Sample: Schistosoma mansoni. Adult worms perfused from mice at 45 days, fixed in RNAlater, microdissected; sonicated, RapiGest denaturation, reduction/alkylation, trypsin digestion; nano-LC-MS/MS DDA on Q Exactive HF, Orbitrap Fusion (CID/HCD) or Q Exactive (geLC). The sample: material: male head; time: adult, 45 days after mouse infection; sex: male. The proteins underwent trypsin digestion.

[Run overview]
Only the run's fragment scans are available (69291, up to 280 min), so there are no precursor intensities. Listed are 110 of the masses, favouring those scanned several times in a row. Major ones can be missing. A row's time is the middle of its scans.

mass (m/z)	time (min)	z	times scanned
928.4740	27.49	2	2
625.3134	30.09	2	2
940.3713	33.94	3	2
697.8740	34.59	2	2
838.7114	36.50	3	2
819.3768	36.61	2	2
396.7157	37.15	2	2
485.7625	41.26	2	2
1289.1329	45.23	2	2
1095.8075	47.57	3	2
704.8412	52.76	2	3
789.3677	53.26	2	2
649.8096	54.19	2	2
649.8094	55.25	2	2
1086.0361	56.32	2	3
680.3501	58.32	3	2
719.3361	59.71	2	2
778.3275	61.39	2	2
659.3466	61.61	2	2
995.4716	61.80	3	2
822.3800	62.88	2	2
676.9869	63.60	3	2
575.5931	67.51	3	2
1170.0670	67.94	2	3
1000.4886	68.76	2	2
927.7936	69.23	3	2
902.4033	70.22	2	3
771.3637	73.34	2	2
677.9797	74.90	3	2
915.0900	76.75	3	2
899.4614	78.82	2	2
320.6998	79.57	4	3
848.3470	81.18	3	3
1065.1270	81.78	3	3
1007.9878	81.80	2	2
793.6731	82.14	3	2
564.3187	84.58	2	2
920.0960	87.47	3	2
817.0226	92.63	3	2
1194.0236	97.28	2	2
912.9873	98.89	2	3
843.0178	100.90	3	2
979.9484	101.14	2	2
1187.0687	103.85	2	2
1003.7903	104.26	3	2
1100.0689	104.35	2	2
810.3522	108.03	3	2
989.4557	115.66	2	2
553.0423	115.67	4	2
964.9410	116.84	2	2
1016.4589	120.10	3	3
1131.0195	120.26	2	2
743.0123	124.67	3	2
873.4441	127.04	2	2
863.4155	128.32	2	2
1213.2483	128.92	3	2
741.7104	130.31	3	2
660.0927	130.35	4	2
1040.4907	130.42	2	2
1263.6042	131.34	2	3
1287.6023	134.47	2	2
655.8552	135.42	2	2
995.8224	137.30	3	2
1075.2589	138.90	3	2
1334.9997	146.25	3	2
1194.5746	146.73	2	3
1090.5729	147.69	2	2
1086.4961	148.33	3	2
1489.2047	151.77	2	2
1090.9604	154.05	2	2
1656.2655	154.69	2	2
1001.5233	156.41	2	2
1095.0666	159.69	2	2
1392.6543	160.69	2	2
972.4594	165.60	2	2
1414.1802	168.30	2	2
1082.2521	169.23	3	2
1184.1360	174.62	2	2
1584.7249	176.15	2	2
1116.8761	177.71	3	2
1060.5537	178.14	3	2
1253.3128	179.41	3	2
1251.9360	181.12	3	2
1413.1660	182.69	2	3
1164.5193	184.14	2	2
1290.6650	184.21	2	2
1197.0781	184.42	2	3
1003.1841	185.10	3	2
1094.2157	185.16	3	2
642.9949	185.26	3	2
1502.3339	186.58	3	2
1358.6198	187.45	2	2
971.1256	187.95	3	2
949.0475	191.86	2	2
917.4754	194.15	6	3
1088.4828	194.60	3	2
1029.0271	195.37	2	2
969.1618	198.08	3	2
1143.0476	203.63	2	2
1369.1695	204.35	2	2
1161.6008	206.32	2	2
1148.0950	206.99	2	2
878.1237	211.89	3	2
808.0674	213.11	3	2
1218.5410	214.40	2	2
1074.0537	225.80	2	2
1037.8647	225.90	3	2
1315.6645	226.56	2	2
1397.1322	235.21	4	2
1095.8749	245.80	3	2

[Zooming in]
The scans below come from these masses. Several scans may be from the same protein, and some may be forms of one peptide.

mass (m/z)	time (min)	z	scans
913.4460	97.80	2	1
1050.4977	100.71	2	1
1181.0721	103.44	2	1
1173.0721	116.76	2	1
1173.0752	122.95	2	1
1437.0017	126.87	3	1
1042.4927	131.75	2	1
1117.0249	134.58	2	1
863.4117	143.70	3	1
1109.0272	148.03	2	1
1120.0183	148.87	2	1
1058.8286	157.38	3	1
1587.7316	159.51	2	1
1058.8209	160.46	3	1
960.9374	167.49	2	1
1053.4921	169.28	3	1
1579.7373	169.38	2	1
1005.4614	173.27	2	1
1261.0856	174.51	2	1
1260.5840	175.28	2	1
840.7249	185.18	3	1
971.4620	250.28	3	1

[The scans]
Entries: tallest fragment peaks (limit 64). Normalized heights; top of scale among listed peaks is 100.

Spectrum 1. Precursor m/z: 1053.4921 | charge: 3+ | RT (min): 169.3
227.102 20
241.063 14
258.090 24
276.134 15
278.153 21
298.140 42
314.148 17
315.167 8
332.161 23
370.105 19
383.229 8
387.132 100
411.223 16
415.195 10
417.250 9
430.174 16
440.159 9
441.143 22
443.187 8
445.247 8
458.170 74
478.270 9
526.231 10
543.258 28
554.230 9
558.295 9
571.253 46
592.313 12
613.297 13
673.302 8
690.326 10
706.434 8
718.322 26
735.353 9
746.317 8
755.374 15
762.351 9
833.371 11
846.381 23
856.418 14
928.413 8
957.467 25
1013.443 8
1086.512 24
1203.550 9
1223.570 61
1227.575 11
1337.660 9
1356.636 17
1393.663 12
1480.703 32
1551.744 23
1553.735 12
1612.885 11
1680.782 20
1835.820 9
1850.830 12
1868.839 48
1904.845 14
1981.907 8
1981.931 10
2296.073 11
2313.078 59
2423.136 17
Fragment matches: y2 (278.15), y4 (478.27), y5 (592.31), y6 (755.37), y7 (856.42), y8 (957.47), y9 (1086.51), y10 (1223.57), y12 (1393.66), y13 (1480.70), y14 (1551.74), y15 (1680.78), y17 (1868.84), y18 (1981.93), y21 (2313.08), b2 (258.09), b3 (387.13), b4 (458.17), b5 (571.25), b6 (718.32), b7 (846.38), y17-18 (1850.83), y21-17 (2296.07), y22-18 (2423.14), b4-18 (440.16), b9-17 (1013.44), a4 (430.17), a5 (543.26), a6 (690.33), internal PE (227.10), internal FQ (276.13), internal PEA (298.14), internal PSF-18 (314.15), internal NSI (315.17), internal PSF (332.16), internal PEAL (411.22), internal PSFL (445.25)
Candidates:
#1 C[Carbamidomethyl]PEALFQPSFLGMEASGIHETTYNSIMK: high, 99%

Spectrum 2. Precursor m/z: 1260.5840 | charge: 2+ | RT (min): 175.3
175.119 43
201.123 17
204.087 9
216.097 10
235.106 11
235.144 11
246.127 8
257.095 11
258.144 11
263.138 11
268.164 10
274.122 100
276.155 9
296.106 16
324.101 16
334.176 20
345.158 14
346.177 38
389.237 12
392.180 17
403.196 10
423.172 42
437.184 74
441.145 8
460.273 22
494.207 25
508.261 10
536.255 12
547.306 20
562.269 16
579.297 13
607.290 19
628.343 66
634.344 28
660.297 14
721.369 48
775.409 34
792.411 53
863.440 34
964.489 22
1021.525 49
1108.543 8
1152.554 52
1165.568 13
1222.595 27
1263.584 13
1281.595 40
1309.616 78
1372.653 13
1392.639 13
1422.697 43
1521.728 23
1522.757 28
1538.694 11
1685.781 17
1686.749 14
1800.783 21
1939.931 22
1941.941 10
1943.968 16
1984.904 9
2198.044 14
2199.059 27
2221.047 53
Fragment matches: y2 (276.16), y3 (389.24), y4 (460.27), y5 (547.31), y6 (634.34), y7 (721.37), y8 (792.41), y9 (863.44), y10 (964.49), y11 (1021.53), y12 (1152.55), y13 (1281.60), y15 (1538.69), y16 (1685.78), y17 (1800.78), y19 (1984.90), b2 (274.12), b3 (437.18), b4 (536.26), b5 (607.29), y2-18 (258.14), y13-18 (1263.58), y14-17 (1392.64), a2 (246.13), a4 (508.26), a5 (579.30), internal YV-28 (235.14), internal YV (263.14), internal C[Carbamidomethyl]Y-28 (296.11), internal C[Carbamidomethyl]Y (324.10), internal YVA (334.18), internal C[Carbamidomethyl]YV (423.17), internal C[Carbamidomethyl]YVA (494.21)
Candidates:
#1 LC[Carbamidomethyl]YVALDFEQEMGTAASSSALEK: high, 99%

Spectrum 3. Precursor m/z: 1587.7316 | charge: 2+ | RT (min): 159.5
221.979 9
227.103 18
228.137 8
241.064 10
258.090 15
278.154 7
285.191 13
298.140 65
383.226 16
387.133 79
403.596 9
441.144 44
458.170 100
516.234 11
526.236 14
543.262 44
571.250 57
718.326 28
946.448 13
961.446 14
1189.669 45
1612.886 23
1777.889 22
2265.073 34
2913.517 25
Relative to scan 1, the neutral mass is about 15.99 Da heavier. Shared peaks include scan 1's b2, b3, b4, b5, b6 and y2.
Fragment matches: y2 (278.15), b2 (258.09), b3 (387.13), b4 (458.17), b5 (571.25), b6 (718.33), y21-64 (2265.07), a5 (543.26), internal PEA (298.14)
Candidates:
#1 C[Carbamidomethyl]PEALFQPSFLGM[Oxidation]EASGIHETTYNSIMK: low, 55%
#2 C[Carbamidomethyl]PEALFQPSFLGMEASGIHETTYNSIM[Oxidation]K: very low, 5%
Localization is not certain.

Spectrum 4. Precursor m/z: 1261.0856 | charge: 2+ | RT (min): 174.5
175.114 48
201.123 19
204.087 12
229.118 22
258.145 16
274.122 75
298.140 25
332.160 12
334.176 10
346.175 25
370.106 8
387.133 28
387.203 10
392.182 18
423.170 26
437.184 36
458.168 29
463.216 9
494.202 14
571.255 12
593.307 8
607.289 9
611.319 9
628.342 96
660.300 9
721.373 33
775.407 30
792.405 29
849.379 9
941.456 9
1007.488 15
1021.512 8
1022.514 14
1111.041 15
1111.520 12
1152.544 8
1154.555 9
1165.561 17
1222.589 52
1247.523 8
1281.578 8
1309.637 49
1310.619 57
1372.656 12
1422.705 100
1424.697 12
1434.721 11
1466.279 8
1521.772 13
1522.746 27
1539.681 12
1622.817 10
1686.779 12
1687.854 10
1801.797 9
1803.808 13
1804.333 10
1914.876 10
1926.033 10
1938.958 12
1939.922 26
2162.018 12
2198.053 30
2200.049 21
Against scan 2, the neutral mass is about 1.00 Da heavier. The peaks in common include scan 2's b2, b3, b5, y7, y8, y11, y12 and y13. Shifted by that mass: scan 2's y15 to 1539.68, y16 to 1686.78, y17 to 1801.80.
Fragment matches: y7 (721.37), y8 (792.41), y11 (1021.51), y12 (1152.54), y13 (1281.58), y15 (1539.68), y16 (1686.78), y17 (1801.80), y18 (1914.88), b2 (274.12), b3 (437.18), b5 (607.29), b9 (1111.52), y2-18 (258.15), internal YVA (334.18), internal C[Carbamidomethyl]YV (423.17), internal C[Carbamidomethyl]YVA (494.20)
Candidates:
#1 LC[Carbamidomethyl]YVALDFEQ[Deamidated]EMGTAASSSALEK: fairly high, 85%
#2 LC[Carbamidomethyl]YVALDFEQEMGTAASSSALEK as its M+1 isotope: very low, 10%
The extra dalton could be deamidation or an isotope peak.

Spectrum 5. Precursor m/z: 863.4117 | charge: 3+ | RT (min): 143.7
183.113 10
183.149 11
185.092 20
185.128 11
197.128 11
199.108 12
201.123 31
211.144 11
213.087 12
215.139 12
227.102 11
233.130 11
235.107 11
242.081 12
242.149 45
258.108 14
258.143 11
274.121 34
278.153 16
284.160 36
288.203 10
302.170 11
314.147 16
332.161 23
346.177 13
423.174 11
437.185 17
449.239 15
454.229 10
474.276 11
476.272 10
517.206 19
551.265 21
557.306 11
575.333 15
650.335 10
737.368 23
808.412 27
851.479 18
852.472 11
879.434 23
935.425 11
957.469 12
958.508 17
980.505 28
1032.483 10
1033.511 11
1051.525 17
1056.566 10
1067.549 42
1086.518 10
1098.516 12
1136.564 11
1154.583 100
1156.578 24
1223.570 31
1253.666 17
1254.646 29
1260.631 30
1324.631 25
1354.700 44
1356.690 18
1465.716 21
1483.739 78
Relative to scan 1, the neutral mass is about 570.24 Da lighter. Recurring here: scan 1's y2, y8, y9 and y10.
Fragment matches: y2 (278.15), y8 (957.47), y9 (1086.52), y10 (1223.57), y6-18 (737.37)
Candidates:
#1 FQPSFLGMEASGIHETTYNSIMK: low, 60%

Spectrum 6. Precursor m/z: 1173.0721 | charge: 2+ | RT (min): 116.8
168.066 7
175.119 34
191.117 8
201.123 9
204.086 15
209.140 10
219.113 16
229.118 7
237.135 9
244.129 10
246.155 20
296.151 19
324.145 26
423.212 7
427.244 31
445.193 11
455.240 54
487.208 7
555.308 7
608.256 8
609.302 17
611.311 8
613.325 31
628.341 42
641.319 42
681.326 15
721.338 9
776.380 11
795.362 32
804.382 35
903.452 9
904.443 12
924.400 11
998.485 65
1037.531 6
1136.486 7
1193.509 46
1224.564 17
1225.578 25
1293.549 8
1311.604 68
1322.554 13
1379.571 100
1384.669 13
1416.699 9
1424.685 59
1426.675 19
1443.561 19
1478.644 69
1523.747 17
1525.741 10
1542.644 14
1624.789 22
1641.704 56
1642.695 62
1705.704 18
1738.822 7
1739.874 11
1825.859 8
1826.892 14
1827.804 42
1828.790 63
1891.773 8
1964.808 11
Fragment matches: y1 (175.12), y6 (628.34), y12 (1224.56), y13 (1311.60), y14 (1424.69), y15 (1523.75), y16 (1624.79), y17 (1738.82), y18 (1825.86), b2 (244.13), b6 (721.34), y6-17 (611.31), b7-18 (804.38), b8-18 (903.45), b8-17 (904.44), b12-18^2+ (609.30)
Candidates:
#1 KDLYSNTVLSGGSTMYPGIADR: fairly high, 90%
Another precursor seems to contribute: AFVHWYVGEGM[Oxidation]EEGEFSEAR, 2+, precursor 1173.52. Ions: b2 (219.11), y2 (246.16), b4 (455.24), b5 (641.32), y7 (795.36), y8 (924.40), y13 (1443.56), y15 (1705.70), y16 (1891.77)

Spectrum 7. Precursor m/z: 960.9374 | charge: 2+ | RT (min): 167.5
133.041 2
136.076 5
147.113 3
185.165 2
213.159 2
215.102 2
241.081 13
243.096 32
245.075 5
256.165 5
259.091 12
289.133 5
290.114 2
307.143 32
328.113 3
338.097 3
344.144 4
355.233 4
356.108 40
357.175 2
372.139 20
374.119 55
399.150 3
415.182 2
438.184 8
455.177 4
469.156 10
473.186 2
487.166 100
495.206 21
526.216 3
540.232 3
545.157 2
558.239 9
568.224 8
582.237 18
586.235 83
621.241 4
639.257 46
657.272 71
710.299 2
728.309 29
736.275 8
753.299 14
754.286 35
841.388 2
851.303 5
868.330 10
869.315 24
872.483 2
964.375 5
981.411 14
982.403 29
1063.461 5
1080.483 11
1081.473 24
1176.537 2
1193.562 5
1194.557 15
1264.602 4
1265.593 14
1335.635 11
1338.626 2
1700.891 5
Fragment matches: y1 (147.11), y2 (307.14), y3 (438.18), y4 (495.21), y5 (582.24), y6 (639.26), y7 (753.30), y8 (868.33), y9 (981.41), y10 (1080.48), y11 (1193.56), y12 (1264.60), y13 (1335.64), b2 (243.10), b3 (372.14), b4 (487.17), b5 (586.24), b6 (657.27), b7 (728.31), b8 (841.39), y2-18 (289.13), y2-17 (290.11), y6-18 (621.24), y7-17 (736.28), y8-17 (851.30), y10-17 (1063.46), y11-17 (1176.54), b4-18 (469.16), b5-18 (568.22), b7-18 (710.30), b12-17 (1265.59), a2 (215.10), a3 (344.14), a5 (558.24), internal LV-28 (185.17), internal LV (213.16), internal EE-18 (241.08), internal ED (245.08), internal AAL (256.17), internal EE (259.09), internal VAAL (355.23), internal EED-18 (356.11), internal DVAA (357.18), internal EED (374.12), internal EDVA (415.18), internal EEDV (473.19), imm C(cam) (133.04)
Candidates:
#1 [Acetyl]-AEEDVAALVIDNGSGMC[Carbamidomethyl]K: high, 99%

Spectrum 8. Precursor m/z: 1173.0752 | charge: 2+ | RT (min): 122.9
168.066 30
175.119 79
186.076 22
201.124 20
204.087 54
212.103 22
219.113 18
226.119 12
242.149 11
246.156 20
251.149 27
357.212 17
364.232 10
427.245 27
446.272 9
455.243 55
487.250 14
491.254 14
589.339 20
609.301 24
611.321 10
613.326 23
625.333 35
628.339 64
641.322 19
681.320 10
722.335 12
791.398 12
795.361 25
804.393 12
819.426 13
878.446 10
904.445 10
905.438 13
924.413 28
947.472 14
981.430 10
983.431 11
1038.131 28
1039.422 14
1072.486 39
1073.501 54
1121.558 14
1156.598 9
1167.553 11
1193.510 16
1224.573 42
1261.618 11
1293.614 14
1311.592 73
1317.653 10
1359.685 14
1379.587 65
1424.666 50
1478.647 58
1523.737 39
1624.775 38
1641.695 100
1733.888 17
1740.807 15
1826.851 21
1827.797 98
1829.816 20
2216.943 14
The same precursor as scan 6, but 6 min later. Shared peaks include scan 6's y1, y6, y12, y13, y14, y15 and y16.
Fragment matches: y1 (175.12), y6 (628.34), y7 (791.40), y11 (1167.55), y12 (1224.57), y13 (1311.59), y14 (1424.67), y15 (1523.74), y16 (1624.78), b3 (357.21), y6-17 (611.32), y13-18 (1293.61), b2-18 (226.12), b7-18 (804.39), b8-17 (904.45), b12-18^2+ (609.30), internal GIA (242.15)
Candidates:
#1 KDLYSNTVLSGGSTMYPGIADR: fairly high, 90%

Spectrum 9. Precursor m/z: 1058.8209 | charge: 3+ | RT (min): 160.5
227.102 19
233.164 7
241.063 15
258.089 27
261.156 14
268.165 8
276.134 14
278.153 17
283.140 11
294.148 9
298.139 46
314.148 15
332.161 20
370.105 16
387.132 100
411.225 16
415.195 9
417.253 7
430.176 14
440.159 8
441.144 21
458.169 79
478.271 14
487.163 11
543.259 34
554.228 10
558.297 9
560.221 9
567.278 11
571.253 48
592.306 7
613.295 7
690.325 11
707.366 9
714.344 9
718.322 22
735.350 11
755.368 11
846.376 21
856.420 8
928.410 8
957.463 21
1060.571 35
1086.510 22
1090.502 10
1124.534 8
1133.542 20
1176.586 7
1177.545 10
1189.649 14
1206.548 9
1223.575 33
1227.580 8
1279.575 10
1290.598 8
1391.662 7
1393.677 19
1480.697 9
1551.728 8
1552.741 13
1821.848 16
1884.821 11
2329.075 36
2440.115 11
Relative to scan 1, the neutral mass is about 15.99 Da heavier. The peaks in common include that scan's y6, y7, y8, y9, y10, y12, y13 and y14. Moved by the same mass: that scan's y17 to 1884.82, y21 to 2329.08.
Fragment matches: y2 (278.15), y4 (478.27), y5 (592.31), y6 (755.37), y7 (856.42), y8 (957.46), y9 (1086.51), y10 (1223.58), y12 (1393.68), y13 (1480.70), y14 (1551.73), y17 (1884.82), y21 (2329.08), b2 (258.09), b3 (387.13), b4 (458.17), b5 (571.25), b6 (718.32), b7 (846.38), b10 (1177.55), b11 (1290.60), y10-17 (1206.55), y22-17 (2440.12), b4-18 (440.16), a4 (430.18), a5 (543.26), a6 (690.33), internal PE (227.10), internal FQ (276.13), internal PEA (298.14), internal PSF-18 (314.15), internal PSF (332.16), internal PEAL (411.23), y14 13C (1552.74)
Candidates:
#1 C[Carbamidomethyl]PEALFQPSFLGM[Oxidation]EASGIHETTYNSIMK: high, 99%

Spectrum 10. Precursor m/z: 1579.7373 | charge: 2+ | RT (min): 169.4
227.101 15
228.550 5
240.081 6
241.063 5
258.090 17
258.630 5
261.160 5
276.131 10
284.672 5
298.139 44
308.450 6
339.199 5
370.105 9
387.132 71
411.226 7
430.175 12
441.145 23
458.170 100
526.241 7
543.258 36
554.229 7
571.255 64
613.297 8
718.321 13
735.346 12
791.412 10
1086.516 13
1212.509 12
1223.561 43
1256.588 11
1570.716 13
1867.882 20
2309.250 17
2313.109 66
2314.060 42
The same neutral mass as scan 1, in a different charge state and at about the same time. Shared peaks include scan 1's b2, b3, b4, b5, b6, y9, y10 and y21.
Fragment matches: y9 (1086.52), y10 (1223.56), y21 (2313.11), b2 (258.09), b3 (387.13), b4 (458.17), b5 (571.26), b6 (718.32), b2-18 (240.08), a4 (430.18), a5 (543.26), precursor-18^2+ (1570.72), internal PE (227.10), internal LF (261.16), internal FQ (276.13), internal PEA (298.14), internal PEAL (411.23)
Candidates:
#1 C[Carbamidomethyl]PEALFQPSFLGMEASGIHETTYNSIMK: fairly high, 90%

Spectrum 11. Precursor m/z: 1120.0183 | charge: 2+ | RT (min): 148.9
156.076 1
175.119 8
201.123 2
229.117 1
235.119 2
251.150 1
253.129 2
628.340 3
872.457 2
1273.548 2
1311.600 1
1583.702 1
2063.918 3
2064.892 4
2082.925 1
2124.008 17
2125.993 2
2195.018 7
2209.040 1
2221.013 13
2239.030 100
Fragment matches: -
Candidates: unidentified

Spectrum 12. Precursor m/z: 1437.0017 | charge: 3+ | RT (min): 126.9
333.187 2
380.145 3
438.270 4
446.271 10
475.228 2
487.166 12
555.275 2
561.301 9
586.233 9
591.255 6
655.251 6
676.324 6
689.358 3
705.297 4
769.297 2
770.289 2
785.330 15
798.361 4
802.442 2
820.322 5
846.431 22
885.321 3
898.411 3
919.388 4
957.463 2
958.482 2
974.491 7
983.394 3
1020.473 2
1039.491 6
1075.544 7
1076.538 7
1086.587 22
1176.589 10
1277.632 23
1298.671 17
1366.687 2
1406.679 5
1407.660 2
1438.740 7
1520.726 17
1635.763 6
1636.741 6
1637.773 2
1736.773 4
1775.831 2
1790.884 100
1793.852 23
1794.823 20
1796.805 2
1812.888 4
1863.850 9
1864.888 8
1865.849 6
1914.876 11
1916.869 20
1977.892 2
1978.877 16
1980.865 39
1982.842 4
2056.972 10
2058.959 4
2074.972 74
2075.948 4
Fragment matches: y4 (475.23), y6 (689.36), y7 (802.44), y10 (1086.59), y12 (1298.67), y16 (1790.88), y33^2+ (1794.82), b38-17^2+ (2058.96), internal SYE (380.15)
Candidates:
#1 LC[Carbamidomethyl]YVALDFEQEM[Oxidation]GTAASSSALEKSYELPDGQVITIGNER as its M+1 isotope: low, 55%

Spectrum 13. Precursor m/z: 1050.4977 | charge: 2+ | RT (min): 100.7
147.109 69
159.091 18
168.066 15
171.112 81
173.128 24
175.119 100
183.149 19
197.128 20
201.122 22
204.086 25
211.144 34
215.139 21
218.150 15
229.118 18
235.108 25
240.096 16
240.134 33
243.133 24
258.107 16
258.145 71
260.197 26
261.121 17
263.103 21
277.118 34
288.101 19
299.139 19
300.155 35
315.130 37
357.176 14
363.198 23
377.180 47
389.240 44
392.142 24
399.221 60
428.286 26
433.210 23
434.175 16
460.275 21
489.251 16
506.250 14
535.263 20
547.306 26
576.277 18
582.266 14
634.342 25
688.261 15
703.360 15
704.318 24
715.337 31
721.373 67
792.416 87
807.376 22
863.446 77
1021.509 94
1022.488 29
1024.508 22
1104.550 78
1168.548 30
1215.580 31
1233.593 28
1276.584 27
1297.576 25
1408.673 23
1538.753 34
Against scan 2, this peptide measures about 420.17 Da lighter. The peaks in common include scan 2's y3, y4, y5, y6, y7, y8, y9 and y11.
Fragment matches: y3 (389.24), y4 (460.28), y5 (547.31), y6 (634.34), y7 (721.37), y8 (792.42), y9 (863.45), y11 (1021.51), y12 (1168.55), y13 (1297.58), b2 (171.11), b4 (399.22), y2-18 (258.15), y7-18 (703.36), y12-64 (1104.55), y12-17^2+ (576.28), y13-64 (1233.59), y14-18^2+ (704.32), internal ALD (300.16), internal DFE (392.14)
Candidates:
#1 VALDFEQEM[Oxidation]GTAASSSALEK: high, 99%

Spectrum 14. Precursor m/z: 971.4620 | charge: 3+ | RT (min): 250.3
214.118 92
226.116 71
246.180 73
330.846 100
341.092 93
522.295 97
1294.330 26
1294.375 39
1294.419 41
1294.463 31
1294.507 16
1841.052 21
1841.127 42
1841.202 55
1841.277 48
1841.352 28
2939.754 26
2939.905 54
Fragment matches: -
Candidates: no reliable match

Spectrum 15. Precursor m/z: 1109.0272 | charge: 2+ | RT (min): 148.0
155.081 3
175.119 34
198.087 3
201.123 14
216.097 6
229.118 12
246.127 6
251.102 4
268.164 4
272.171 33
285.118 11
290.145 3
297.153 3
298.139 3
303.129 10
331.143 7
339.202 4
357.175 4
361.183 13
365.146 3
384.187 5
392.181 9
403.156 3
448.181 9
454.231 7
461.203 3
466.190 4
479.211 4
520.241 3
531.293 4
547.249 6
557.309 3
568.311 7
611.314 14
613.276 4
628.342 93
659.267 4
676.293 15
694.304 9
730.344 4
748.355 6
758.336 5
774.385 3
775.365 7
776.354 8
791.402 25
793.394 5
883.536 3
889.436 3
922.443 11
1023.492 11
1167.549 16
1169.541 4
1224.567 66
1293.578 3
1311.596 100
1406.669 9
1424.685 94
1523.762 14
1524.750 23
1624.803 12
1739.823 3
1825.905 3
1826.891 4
Against scan 6, the neutral mass is about 128.09 Da lighter. Recurring here: scan 6's y1, y6, y12, y13, y14, y15 and y16.
Fragment matches: y1 (175.12), y2 (290.15), y3 (361.18), y5 (531.29), y6 (628.34), y7 (791.40), y8 (922.44), y9 (1023.49), y11 (1167.55), y12 (1224.57), y13 (1311.60), y14 (1424.69), y15 (1523.76), y16 (1624.80), b2 (229.12), b3 (392.18), b4 (479.21), b6 (694.30), y6-17 (611.31), y7-17 (774.39), y10-17^2+ (547.25), y13-18 (1293.58), y14-18 (1406.67), b4-18 (461.20), b6-18 (676.29), b7-18 (775.37), b7-17 (776.35), b8-17 (889.44), a2 (201.12), internal PG (155.08), internal NT-18 (198.09), internal NT (216.10), internal YS (251.10), internal PGI (268.16), internal SNT-18 (285.12), internal SNT (303.13), internal PGIA (339.20), internal GIAD (357.18), internal YSN (365.15), internal PGIAD (454.23), internal YSNT (466.19)
Candidates:
#1 DLYSNTVLSGGSTMYPGIADR: high, 99%

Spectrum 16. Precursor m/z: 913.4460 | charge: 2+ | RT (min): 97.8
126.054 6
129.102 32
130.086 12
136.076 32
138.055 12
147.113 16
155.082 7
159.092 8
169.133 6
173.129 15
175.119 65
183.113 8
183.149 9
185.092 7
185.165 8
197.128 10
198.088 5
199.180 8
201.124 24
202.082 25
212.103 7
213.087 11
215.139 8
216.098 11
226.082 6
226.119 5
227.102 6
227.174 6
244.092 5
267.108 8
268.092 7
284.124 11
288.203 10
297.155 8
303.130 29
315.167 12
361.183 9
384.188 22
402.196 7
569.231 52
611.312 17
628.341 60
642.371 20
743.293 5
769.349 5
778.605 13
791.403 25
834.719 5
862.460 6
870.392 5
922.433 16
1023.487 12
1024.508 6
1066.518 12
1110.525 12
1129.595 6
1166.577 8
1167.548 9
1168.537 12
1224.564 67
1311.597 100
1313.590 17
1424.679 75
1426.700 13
Relative to scan 15, this peptide measures about 391.16 Da lighter. The peaks in common include that scan's y6, y7, y8, y9, y11, y12, y13 and y14.
Fragment matches: y1 (175.12), y3 (361.18), y6 (628.34), y7 (791.40), y8 (922.43), y9 (1023.49), y10 (1110.53), y11 (1167.55), y12 (1224.56), y13 (1311.60), y14 (1424.68), b2 (202.08), b3 (303.13), b4 (402.20), y6-17 (611.31), b4-18 (384.19), internal PG (155.08), internal TV-28 (173.13), internal TV-18 (183.11), internal NT-18 (198.09), internal TV (201.12), internal NT (216.10), internal NTV-18 (297.16), internal NTV (315.17), imm Y (136.08)
Candidates:
#1 SNTVLSGGSTMYPGIADR: high, 99%

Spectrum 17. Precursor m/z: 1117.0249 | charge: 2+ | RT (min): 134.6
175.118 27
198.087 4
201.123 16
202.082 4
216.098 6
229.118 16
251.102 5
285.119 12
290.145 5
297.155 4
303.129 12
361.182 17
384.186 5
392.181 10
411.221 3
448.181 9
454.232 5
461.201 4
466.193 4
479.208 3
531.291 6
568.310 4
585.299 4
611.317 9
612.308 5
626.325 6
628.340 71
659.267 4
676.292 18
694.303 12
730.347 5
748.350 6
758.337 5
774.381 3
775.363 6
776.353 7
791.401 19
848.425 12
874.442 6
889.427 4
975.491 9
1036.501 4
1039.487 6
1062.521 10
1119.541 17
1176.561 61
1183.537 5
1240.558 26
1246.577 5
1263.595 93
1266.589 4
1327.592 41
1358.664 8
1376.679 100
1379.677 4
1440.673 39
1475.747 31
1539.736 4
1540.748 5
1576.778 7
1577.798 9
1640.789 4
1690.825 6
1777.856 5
Compared with scan 15, the neutral mass is about 16.00 Da heavier. The peaks in common include that scan's b4, b6, y1, y2, y3, y5, y6 and y7. Moved by the same mass: that scan's y9 to 1039.49, y11 to 1183.54, y12 to 1240.56, y13 to 1327.59, y14 to 1440.67.
Fragment matches: y1 (175.12), y2 (290.15), y3 (361.18), y5 (531.29), y6 (628.34), y7 (791.40), y9 (1039.49), y11 (1183.54), y12 (1240.56), y13 (1327.59), y14 (1440.67), y15 (1539.74), y16 (1640.79), b2 (229.12), b3 (392.18), b4 (479.21), b6 (694.30), y6-17 (611.32), y7-17 (774.38), y8-64 (874.44), y9-64 (975.49), y10-64 (1062.52), y11-64 (1119.54), y13-64 (1263.60), y14-64 (1376.68), y15-64 (1475.75), y17-64 (1690.83), y18-64 (1777.86), b4-18 (461.20), b6-18 (676.29), b7-18 (775.36), b8-17 (889.43), b12-18 (1176.56), a2 (201.12), internal NT-18 (198.09), internal SN (202.08), internal NT (216.10), internal YS (251.10), internal SNT-18 (285.12), internal SNT (303.13), internal PGIAD (454.23), internal YSNT (466.19), y15 13C (1540.75)
Candidates:
#1 DLYSNTVLSGGSTM[Oxidation]YPGIADR: high, 99%

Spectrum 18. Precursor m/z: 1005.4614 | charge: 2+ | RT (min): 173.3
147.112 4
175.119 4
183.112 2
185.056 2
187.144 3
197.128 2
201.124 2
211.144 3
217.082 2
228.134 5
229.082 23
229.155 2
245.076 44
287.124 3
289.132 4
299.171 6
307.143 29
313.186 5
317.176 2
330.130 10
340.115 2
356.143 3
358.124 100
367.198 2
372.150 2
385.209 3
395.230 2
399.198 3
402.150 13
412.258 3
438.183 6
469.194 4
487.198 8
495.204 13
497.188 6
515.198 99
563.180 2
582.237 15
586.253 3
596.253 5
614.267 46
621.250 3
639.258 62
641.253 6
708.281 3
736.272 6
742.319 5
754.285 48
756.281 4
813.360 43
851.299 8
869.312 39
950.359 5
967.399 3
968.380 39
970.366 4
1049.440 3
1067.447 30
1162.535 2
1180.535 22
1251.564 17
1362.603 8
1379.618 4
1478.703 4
Relative to scan 7, this peptide measures about 89.05 Da heavier. Recurring here: scan 7's y1, y2, y3, y4, y5 and y6.
Fragment matches: y1 (147.11), y2 (307.14), y3 (438.18), y4 (495.20), y5 (582.24), y6 (639.26), y2-18 (289.13), y6-18 (621.25), y7-17 (736.27), y8-17 (851.30)
Candidates:
#1 MAEEDVAALVIDNGSGMC[Carbamidomethyl]K: low, 60%

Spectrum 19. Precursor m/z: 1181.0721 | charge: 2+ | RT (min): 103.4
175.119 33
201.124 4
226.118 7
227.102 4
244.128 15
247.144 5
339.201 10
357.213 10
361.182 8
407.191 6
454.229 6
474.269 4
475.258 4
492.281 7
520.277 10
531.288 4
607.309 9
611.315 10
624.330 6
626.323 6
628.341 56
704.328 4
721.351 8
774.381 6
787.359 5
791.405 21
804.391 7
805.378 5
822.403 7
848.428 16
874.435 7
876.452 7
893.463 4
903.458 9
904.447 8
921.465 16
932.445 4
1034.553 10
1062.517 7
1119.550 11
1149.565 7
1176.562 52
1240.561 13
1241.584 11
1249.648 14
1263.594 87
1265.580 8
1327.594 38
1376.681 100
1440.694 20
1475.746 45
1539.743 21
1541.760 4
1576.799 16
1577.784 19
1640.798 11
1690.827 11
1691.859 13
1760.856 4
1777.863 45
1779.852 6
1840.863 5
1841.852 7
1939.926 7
Compared with scan 8, this peptide measures about 15.99 Da heavier. Recurring here: scan 8's b3, y1, y6 and y7. Moved by the same mass: that scan's y12 to 1240.56, y13 to 1327.59, y15 to 1539.74, y16 to 1640.80.
Fragment matches: y1 (175.12), y3 (361.18), y4 (474.27), y5 (531.29), y6 (628.34), y7 (791.41), y12 (1240.56), y13 (1327.59), y15 (1539.74), y16 (1640.80), y18 (1841.85), b2 (244.13), b3 (357.21), b4 (520.28), b5 (607.31), b6 (721.35), b7 (822.40), b8 (921.47), b9 (1034.55), y6-17 (611.32), y7-17 (774.38), y8-64 (874.44), y10-64 (1062.52), y11-64 (1119.55), y12-64 (1176.56), y13-64 (1263.59), y14-64 (1376.68), y15-64 (1475.75), y16-64 (1576.80), y18-64 (1777.86), b2-18 (226.12), b2-17 (227.10), b3-18 (339.20), b6-17 (704.33), b7-18 (804.39), b7-17 (805.38), b8-18 (903.46), b8-17 (904.45), a4 (492.28), internal TV (201.12), internal PGIAD (454.23)
Candidates:
#1 KDLYSNTVLSGGSTM[Oxidation]YPGIADR: high, 99%

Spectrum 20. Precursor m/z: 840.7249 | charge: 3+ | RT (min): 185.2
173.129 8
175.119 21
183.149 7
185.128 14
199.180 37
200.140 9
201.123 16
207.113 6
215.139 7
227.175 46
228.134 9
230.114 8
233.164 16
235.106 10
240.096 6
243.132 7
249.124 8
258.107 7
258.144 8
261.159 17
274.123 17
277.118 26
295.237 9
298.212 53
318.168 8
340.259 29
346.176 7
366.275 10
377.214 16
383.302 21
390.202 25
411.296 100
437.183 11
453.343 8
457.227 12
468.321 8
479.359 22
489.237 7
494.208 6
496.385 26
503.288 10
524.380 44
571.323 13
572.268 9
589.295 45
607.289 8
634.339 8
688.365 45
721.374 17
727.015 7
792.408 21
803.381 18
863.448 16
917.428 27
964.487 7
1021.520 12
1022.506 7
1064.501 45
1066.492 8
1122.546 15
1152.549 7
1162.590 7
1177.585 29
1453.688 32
Same neutral mass as scan 2, in a different charge state, but 10 min later. Recurring here: scan 2's b5, y6, y7, y8, y9, y10, y11 and y12.
Fragment matches: y6 (634.34), y7 (721.37), y8 (792.41), y9 (863.45), y10 (964.49), y11 (1021.52), y12 (1152.55), b2 (274.12), b3 (437.18), b5 (607.29), y2-18 (258.14)
Candidates:
#1 LC[Carbamidomethyl]YVALDFEQEMGTAASSSALEK: fairly high, 90%

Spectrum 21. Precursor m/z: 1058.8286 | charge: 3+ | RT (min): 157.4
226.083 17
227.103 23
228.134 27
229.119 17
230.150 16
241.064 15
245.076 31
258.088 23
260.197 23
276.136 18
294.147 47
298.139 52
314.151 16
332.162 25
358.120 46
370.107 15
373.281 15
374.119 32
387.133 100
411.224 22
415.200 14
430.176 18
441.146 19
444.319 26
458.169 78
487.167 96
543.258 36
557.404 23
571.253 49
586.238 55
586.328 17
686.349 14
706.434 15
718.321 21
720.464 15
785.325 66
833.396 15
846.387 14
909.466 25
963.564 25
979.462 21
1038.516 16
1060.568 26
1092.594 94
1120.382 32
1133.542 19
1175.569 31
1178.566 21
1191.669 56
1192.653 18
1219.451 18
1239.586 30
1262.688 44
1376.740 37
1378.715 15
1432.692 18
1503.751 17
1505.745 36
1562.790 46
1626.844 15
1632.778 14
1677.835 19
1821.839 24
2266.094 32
Same precursor as scan 9, but 3 min earlier. A modification may sit on another residue here, which would move the fragments between the two sites. Shared peaks include scan 9's b2, b3, b4, b5, b6 and b7.
Fragment matches: y2 (294.15), b2 (258.09), b3 (387.13), b4 (458.17), b5 (571.25), b6 (718.32), b7 (846.39), y2-64 (230.15), y2-18 (276.14), y8-64 (909.47), y10-64 (1175.57), y15-64 (1632.78), a4 (430.18), a5 (543.26)
Candidates:
#1 C[Carbamidomethyl]PEALFQPSFLGMEASGIHETTYNSIM[Oxidation]K: fairly high, 90%

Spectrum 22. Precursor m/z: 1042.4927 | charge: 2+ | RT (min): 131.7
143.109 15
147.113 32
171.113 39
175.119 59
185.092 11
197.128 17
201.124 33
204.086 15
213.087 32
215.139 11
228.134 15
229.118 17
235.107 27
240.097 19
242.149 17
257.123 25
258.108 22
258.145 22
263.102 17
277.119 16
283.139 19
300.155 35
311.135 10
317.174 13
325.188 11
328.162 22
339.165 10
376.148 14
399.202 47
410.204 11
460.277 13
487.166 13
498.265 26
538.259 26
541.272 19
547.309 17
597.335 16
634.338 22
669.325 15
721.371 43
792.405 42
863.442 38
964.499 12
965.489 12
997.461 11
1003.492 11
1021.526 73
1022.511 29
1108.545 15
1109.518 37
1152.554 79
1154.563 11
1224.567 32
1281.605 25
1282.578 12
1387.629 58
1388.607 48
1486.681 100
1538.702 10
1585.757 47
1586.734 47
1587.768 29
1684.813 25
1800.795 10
Relative to scan 13, the neutral mass is about 16.01 Da lighter. Shared peaks include scan 13's b2, y4, y5, y6, y7, y8, y9 and y11. Shifted by that mass: scan 13's y12 to 1152.55.
Fragment matches: y1 (147.11), y4 (460.28), y5 (547.31), y6 (634.34), y7 (721.37), y8 (792.41), y9 (863.44), y10 (964.50), y11 (1021.53), y12 (1152.55), y13 (1281.61), y15 (1538.70), y17 (1800.80), b2 (171.11), y2-18 (258.15), y11-18 (1003.49), internal ALD (300.16)
Candidates:
#1 VALDFEQEMGTAASSSALEK: high, 99%

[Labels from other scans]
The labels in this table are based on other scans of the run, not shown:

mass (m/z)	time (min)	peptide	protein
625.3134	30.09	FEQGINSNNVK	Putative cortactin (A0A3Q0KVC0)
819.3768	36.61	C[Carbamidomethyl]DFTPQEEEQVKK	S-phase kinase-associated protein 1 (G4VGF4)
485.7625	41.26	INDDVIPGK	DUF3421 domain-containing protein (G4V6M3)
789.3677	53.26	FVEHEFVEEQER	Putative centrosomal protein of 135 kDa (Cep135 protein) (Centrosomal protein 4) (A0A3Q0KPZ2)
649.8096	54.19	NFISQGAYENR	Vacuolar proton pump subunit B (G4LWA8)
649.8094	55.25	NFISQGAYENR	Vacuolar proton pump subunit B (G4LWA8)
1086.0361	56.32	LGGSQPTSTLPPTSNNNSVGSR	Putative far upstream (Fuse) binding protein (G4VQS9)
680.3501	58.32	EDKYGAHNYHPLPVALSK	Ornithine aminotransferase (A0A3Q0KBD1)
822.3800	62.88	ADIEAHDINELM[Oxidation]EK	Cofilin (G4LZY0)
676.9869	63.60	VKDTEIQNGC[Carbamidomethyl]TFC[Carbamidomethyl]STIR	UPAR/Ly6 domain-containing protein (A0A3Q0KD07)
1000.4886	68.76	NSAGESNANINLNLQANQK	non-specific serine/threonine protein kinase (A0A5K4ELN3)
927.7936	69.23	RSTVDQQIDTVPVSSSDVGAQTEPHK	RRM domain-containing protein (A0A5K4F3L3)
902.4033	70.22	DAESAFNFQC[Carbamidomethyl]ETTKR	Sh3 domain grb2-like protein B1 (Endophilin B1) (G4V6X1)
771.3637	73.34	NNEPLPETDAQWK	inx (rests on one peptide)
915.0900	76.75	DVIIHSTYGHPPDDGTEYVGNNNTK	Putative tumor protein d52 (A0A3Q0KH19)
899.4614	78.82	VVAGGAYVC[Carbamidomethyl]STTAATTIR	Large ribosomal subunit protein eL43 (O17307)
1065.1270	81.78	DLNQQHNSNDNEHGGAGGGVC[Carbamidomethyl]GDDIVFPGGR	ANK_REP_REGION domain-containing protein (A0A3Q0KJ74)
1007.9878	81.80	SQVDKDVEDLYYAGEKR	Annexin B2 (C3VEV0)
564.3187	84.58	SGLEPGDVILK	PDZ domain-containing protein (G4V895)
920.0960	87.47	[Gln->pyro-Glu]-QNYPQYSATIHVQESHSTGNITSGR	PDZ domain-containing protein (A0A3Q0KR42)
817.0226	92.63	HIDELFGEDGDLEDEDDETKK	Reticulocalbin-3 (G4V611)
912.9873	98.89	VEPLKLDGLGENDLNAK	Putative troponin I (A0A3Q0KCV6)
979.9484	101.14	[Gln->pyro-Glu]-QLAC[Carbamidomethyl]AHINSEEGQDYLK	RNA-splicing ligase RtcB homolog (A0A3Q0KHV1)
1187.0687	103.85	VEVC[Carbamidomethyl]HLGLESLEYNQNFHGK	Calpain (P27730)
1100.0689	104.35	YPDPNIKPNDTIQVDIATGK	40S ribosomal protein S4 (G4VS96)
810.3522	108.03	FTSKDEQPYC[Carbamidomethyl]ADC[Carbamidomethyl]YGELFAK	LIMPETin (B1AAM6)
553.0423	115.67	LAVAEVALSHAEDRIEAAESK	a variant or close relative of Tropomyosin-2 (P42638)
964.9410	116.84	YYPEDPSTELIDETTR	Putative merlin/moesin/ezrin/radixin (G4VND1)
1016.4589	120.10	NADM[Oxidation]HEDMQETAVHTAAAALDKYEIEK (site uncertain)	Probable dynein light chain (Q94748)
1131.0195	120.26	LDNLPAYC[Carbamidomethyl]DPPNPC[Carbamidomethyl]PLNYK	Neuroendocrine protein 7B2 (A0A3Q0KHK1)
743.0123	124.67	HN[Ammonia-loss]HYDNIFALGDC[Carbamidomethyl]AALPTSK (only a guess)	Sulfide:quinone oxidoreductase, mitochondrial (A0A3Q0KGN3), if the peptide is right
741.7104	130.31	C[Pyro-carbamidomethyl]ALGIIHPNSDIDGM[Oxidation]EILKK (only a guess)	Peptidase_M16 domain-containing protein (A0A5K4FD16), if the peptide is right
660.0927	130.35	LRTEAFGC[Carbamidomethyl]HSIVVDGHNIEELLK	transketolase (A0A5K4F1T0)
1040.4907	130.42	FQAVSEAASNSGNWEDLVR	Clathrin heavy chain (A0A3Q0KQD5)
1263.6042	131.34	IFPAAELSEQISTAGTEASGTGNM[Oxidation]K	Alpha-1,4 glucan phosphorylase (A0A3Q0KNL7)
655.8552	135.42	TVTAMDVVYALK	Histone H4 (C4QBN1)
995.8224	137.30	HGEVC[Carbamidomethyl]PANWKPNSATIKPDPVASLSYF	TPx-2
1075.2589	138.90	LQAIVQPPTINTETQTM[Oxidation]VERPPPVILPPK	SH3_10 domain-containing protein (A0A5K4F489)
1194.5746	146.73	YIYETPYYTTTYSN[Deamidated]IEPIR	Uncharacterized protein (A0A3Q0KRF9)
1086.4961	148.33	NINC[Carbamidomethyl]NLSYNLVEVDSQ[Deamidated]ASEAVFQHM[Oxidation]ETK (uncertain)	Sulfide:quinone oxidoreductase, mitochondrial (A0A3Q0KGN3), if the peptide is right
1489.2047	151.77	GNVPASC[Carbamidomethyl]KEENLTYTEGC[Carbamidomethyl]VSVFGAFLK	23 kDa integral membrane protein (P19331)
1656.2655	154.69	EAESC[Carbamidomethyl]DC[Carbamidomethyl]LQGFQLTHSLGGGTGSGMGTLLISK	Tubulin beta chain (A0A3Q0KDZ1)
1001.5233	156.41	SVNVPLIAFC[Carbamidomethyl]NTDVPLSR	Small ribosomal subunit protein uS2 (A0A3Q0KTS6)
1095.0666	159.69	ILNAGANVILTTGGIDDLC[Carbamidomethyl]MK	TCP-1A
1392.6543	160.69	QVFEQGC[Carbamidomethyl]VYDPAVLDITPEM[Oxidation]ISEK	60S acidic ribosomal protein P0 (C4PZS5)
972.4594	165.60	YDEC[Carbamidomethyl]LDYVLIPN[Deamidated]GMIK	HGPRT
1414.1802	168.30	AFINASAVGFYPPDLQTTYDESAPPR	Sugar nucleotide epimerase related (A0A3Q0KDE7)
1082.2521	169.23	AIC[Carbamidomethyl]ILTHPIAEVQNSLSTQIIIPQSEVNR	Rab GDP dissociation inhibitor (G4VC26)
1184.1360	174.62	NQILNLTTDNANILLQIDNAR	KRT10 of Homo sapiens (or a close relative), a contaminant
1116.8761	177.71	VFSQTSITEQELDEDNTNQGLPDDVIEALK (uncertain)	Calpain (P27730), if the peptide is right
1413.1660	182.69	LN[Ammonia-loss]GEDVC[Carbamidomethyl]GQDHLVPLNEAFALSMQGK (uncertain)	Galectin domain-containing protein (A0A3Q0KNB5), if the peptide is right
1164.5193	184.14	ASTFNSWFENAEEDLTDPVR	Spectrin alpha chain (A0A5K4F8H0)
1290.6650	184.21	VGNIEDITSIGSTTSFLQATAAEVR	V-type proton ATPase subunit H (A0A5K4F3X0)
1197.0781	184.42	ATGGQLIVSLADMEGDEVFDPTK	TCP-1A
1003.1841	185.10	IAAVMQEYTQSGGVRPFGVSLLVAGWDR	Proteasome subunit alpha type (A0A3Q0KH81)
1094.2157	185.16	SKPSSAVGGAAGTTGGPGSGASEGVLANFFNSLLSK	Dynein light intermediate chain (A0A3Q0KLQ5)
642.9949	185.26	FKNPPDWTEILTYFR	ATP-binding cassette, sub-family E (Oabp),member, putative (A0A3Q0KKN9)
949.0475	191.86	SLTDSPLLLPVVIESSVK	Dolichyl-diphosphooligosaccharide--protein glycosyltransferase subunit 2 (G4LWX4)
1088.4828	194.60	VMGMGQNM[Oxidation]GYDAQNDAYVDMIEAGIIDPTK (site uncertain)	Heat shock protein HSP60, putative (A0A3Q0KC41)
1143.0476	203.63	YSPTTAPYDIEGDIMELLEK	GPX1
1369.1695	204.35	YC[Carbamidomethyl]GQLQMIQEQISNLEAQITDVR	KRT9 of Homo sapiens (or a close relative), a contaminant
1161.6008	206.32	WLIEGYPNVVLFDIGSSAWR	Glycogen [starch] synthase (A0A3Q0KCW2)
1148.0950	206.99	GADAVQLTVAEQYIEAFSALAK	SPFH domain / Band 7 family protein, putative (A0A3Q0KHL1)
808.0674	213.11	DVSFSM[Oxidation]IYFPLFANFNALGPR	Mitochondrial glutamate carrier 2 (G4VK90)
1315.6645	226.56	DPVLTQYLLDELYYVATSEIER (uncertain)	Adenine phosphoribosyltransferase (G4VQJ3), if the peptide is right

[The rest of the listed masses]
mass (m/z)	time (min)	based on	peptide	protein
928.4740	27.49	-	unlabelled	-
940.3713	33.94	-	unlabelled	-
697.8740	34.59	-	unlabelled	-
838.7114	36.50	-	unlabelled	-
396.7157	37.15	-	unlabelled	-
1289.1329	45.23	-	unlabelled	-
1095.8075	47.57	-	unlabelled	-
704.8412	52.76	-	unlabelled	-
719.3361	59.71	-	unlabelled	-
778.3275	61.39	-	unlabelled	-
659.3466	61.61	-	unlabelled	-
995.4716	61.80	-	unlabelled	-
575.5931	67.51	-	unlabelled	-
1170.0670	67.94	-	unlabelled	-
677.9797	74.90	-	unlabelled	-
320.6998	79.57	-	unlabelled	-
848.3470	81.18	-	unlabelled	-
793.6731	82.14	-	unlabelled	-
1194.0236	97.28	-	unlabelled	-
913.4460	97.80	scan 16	SNTVLSGGSTMYPGIADR	Actin-1 (P53470)
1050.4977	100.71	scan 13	VALDFEQEM[Oxidation]GTAASSSALEK	Actin-1 (P53470)
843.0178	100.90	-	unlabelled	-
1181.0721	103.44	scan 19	KDLYSNTVLSGGSTM[Oxidation]YPGIADR	Actin-1 (P53470)
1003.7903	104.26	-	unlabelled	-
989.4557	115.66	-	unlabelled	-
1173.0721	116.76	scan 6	KDLYSNTVLSGGSTMYPGIADR	Actin-1 (P53470)
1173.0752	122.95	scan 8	KDLYSNTVLSGGSTMYPGIADR	Actin-1 (P53470)
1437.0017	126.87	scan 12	LC[Carbamidomethyl]YVALDFEQEM[Oxidation]GTAASSSALEKSYELPDGQVITIGNER as its M+1 isotope (uncertain)	Actin-1 (P53470), if the peptide is right
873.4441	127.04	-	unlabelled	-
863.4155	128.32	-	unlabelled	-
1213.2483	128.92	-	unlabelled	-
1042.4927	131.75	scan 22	VALDFEQEMGTAASSSALEK	Actin-1 (P53470)
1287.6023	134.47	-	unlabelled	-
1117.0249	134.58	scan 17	DLYSNTVLSGGSTM[Oxidation]YPGIADR	Actin-1 (P53470)
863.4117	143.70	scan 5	FQPSFLGMEASGIHETTYNSIMK (uncertain)	Actin-1 (P53470), if the peptide is right
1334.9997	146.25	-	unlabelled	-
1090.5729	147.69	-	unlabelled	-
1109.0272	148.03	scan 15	DLYSNTVLSGGSTMYPGIADR	Actin-1 (P53470)
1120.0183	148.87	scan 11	unlabelled	-
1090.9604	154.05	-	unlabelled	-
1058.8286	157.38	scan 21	C[Carbamidomethyl]PEALFQPSFLGMEASGIHETTYNSIM[Oxidation]K	Actin-1 (P53470)
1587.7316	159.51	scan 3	C[Carbamidomethyl]PEALFQPSFLGM[Oxidation]EASGIHETTYNSIMK (uncertain)	Actin-1 (P53470), if the peptide is right
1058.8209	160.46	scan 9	C[Carbamidomethyl]PEALFQPSFLGM[Oxidation]EASGIHETTYNSIMK	Actin-1 (P53470)
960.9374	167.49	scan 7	[Acetyl]-AEEDVAALVIDNGSGMC[Carbamidomethyl]K	Actin-1 (P53470)
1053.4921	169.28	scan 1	C[Carbamidomethyl]PEALFQPSFLGMEASGIHETTYNSIMK	Actin-1 (P53470)
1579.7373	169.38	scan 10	C[Carbamidomethyl]PEALFQPSFLGMEASGIHETTYNSIMK	Actin-1 (P53470)
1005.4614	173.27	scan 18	MAEEDVAALVIDNGSGMC[Carbamidomethyl]K (uncertain)	Actin-1 (P53470), if the peptide is right
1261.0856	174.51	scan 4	LC[Carbamidomethyl]YVALDFEQ[Deamidated]EMGTAASSSALEK	Actin-1 (P53470)
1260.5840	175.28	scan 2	LC[Carbamidomethyl]YVALDFEQEMGTAASSSALEK	Actin-1 (P53470)
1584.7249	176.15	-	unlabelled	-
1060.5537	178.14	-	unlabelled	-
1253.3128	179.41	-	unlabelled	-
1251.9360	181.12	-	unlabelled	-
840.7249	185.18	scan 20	LC[Carbamidomethyl]YVALDFEQEMGTAASSSALEK	Actin-1 (P53470)
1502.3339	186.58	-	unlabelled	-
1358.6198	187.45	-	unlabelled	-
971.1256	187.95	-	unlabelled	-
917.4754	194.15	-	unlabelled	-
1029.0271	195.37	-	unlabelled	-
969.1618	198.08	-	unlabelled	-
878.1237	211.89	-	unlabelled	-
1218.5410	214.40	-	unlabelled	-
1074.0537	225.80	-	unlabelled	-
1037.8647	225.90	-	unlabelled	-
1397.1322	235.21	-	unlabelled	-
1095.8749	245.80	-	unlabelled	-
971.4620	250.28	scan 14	unlabelled	-

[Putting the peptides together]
- Scans 1, 2, 4, 6, 7, 8, 9, 10, 13, 15, 16, 17, 19, 20, 21 and 22: 7 peptides of Actin-1 (P53470). These scans cover residues 2-19, 217-239, 258-285 and 292-313 of its 376 residues. Scans 3, 5, 12 and 18 may belong here too.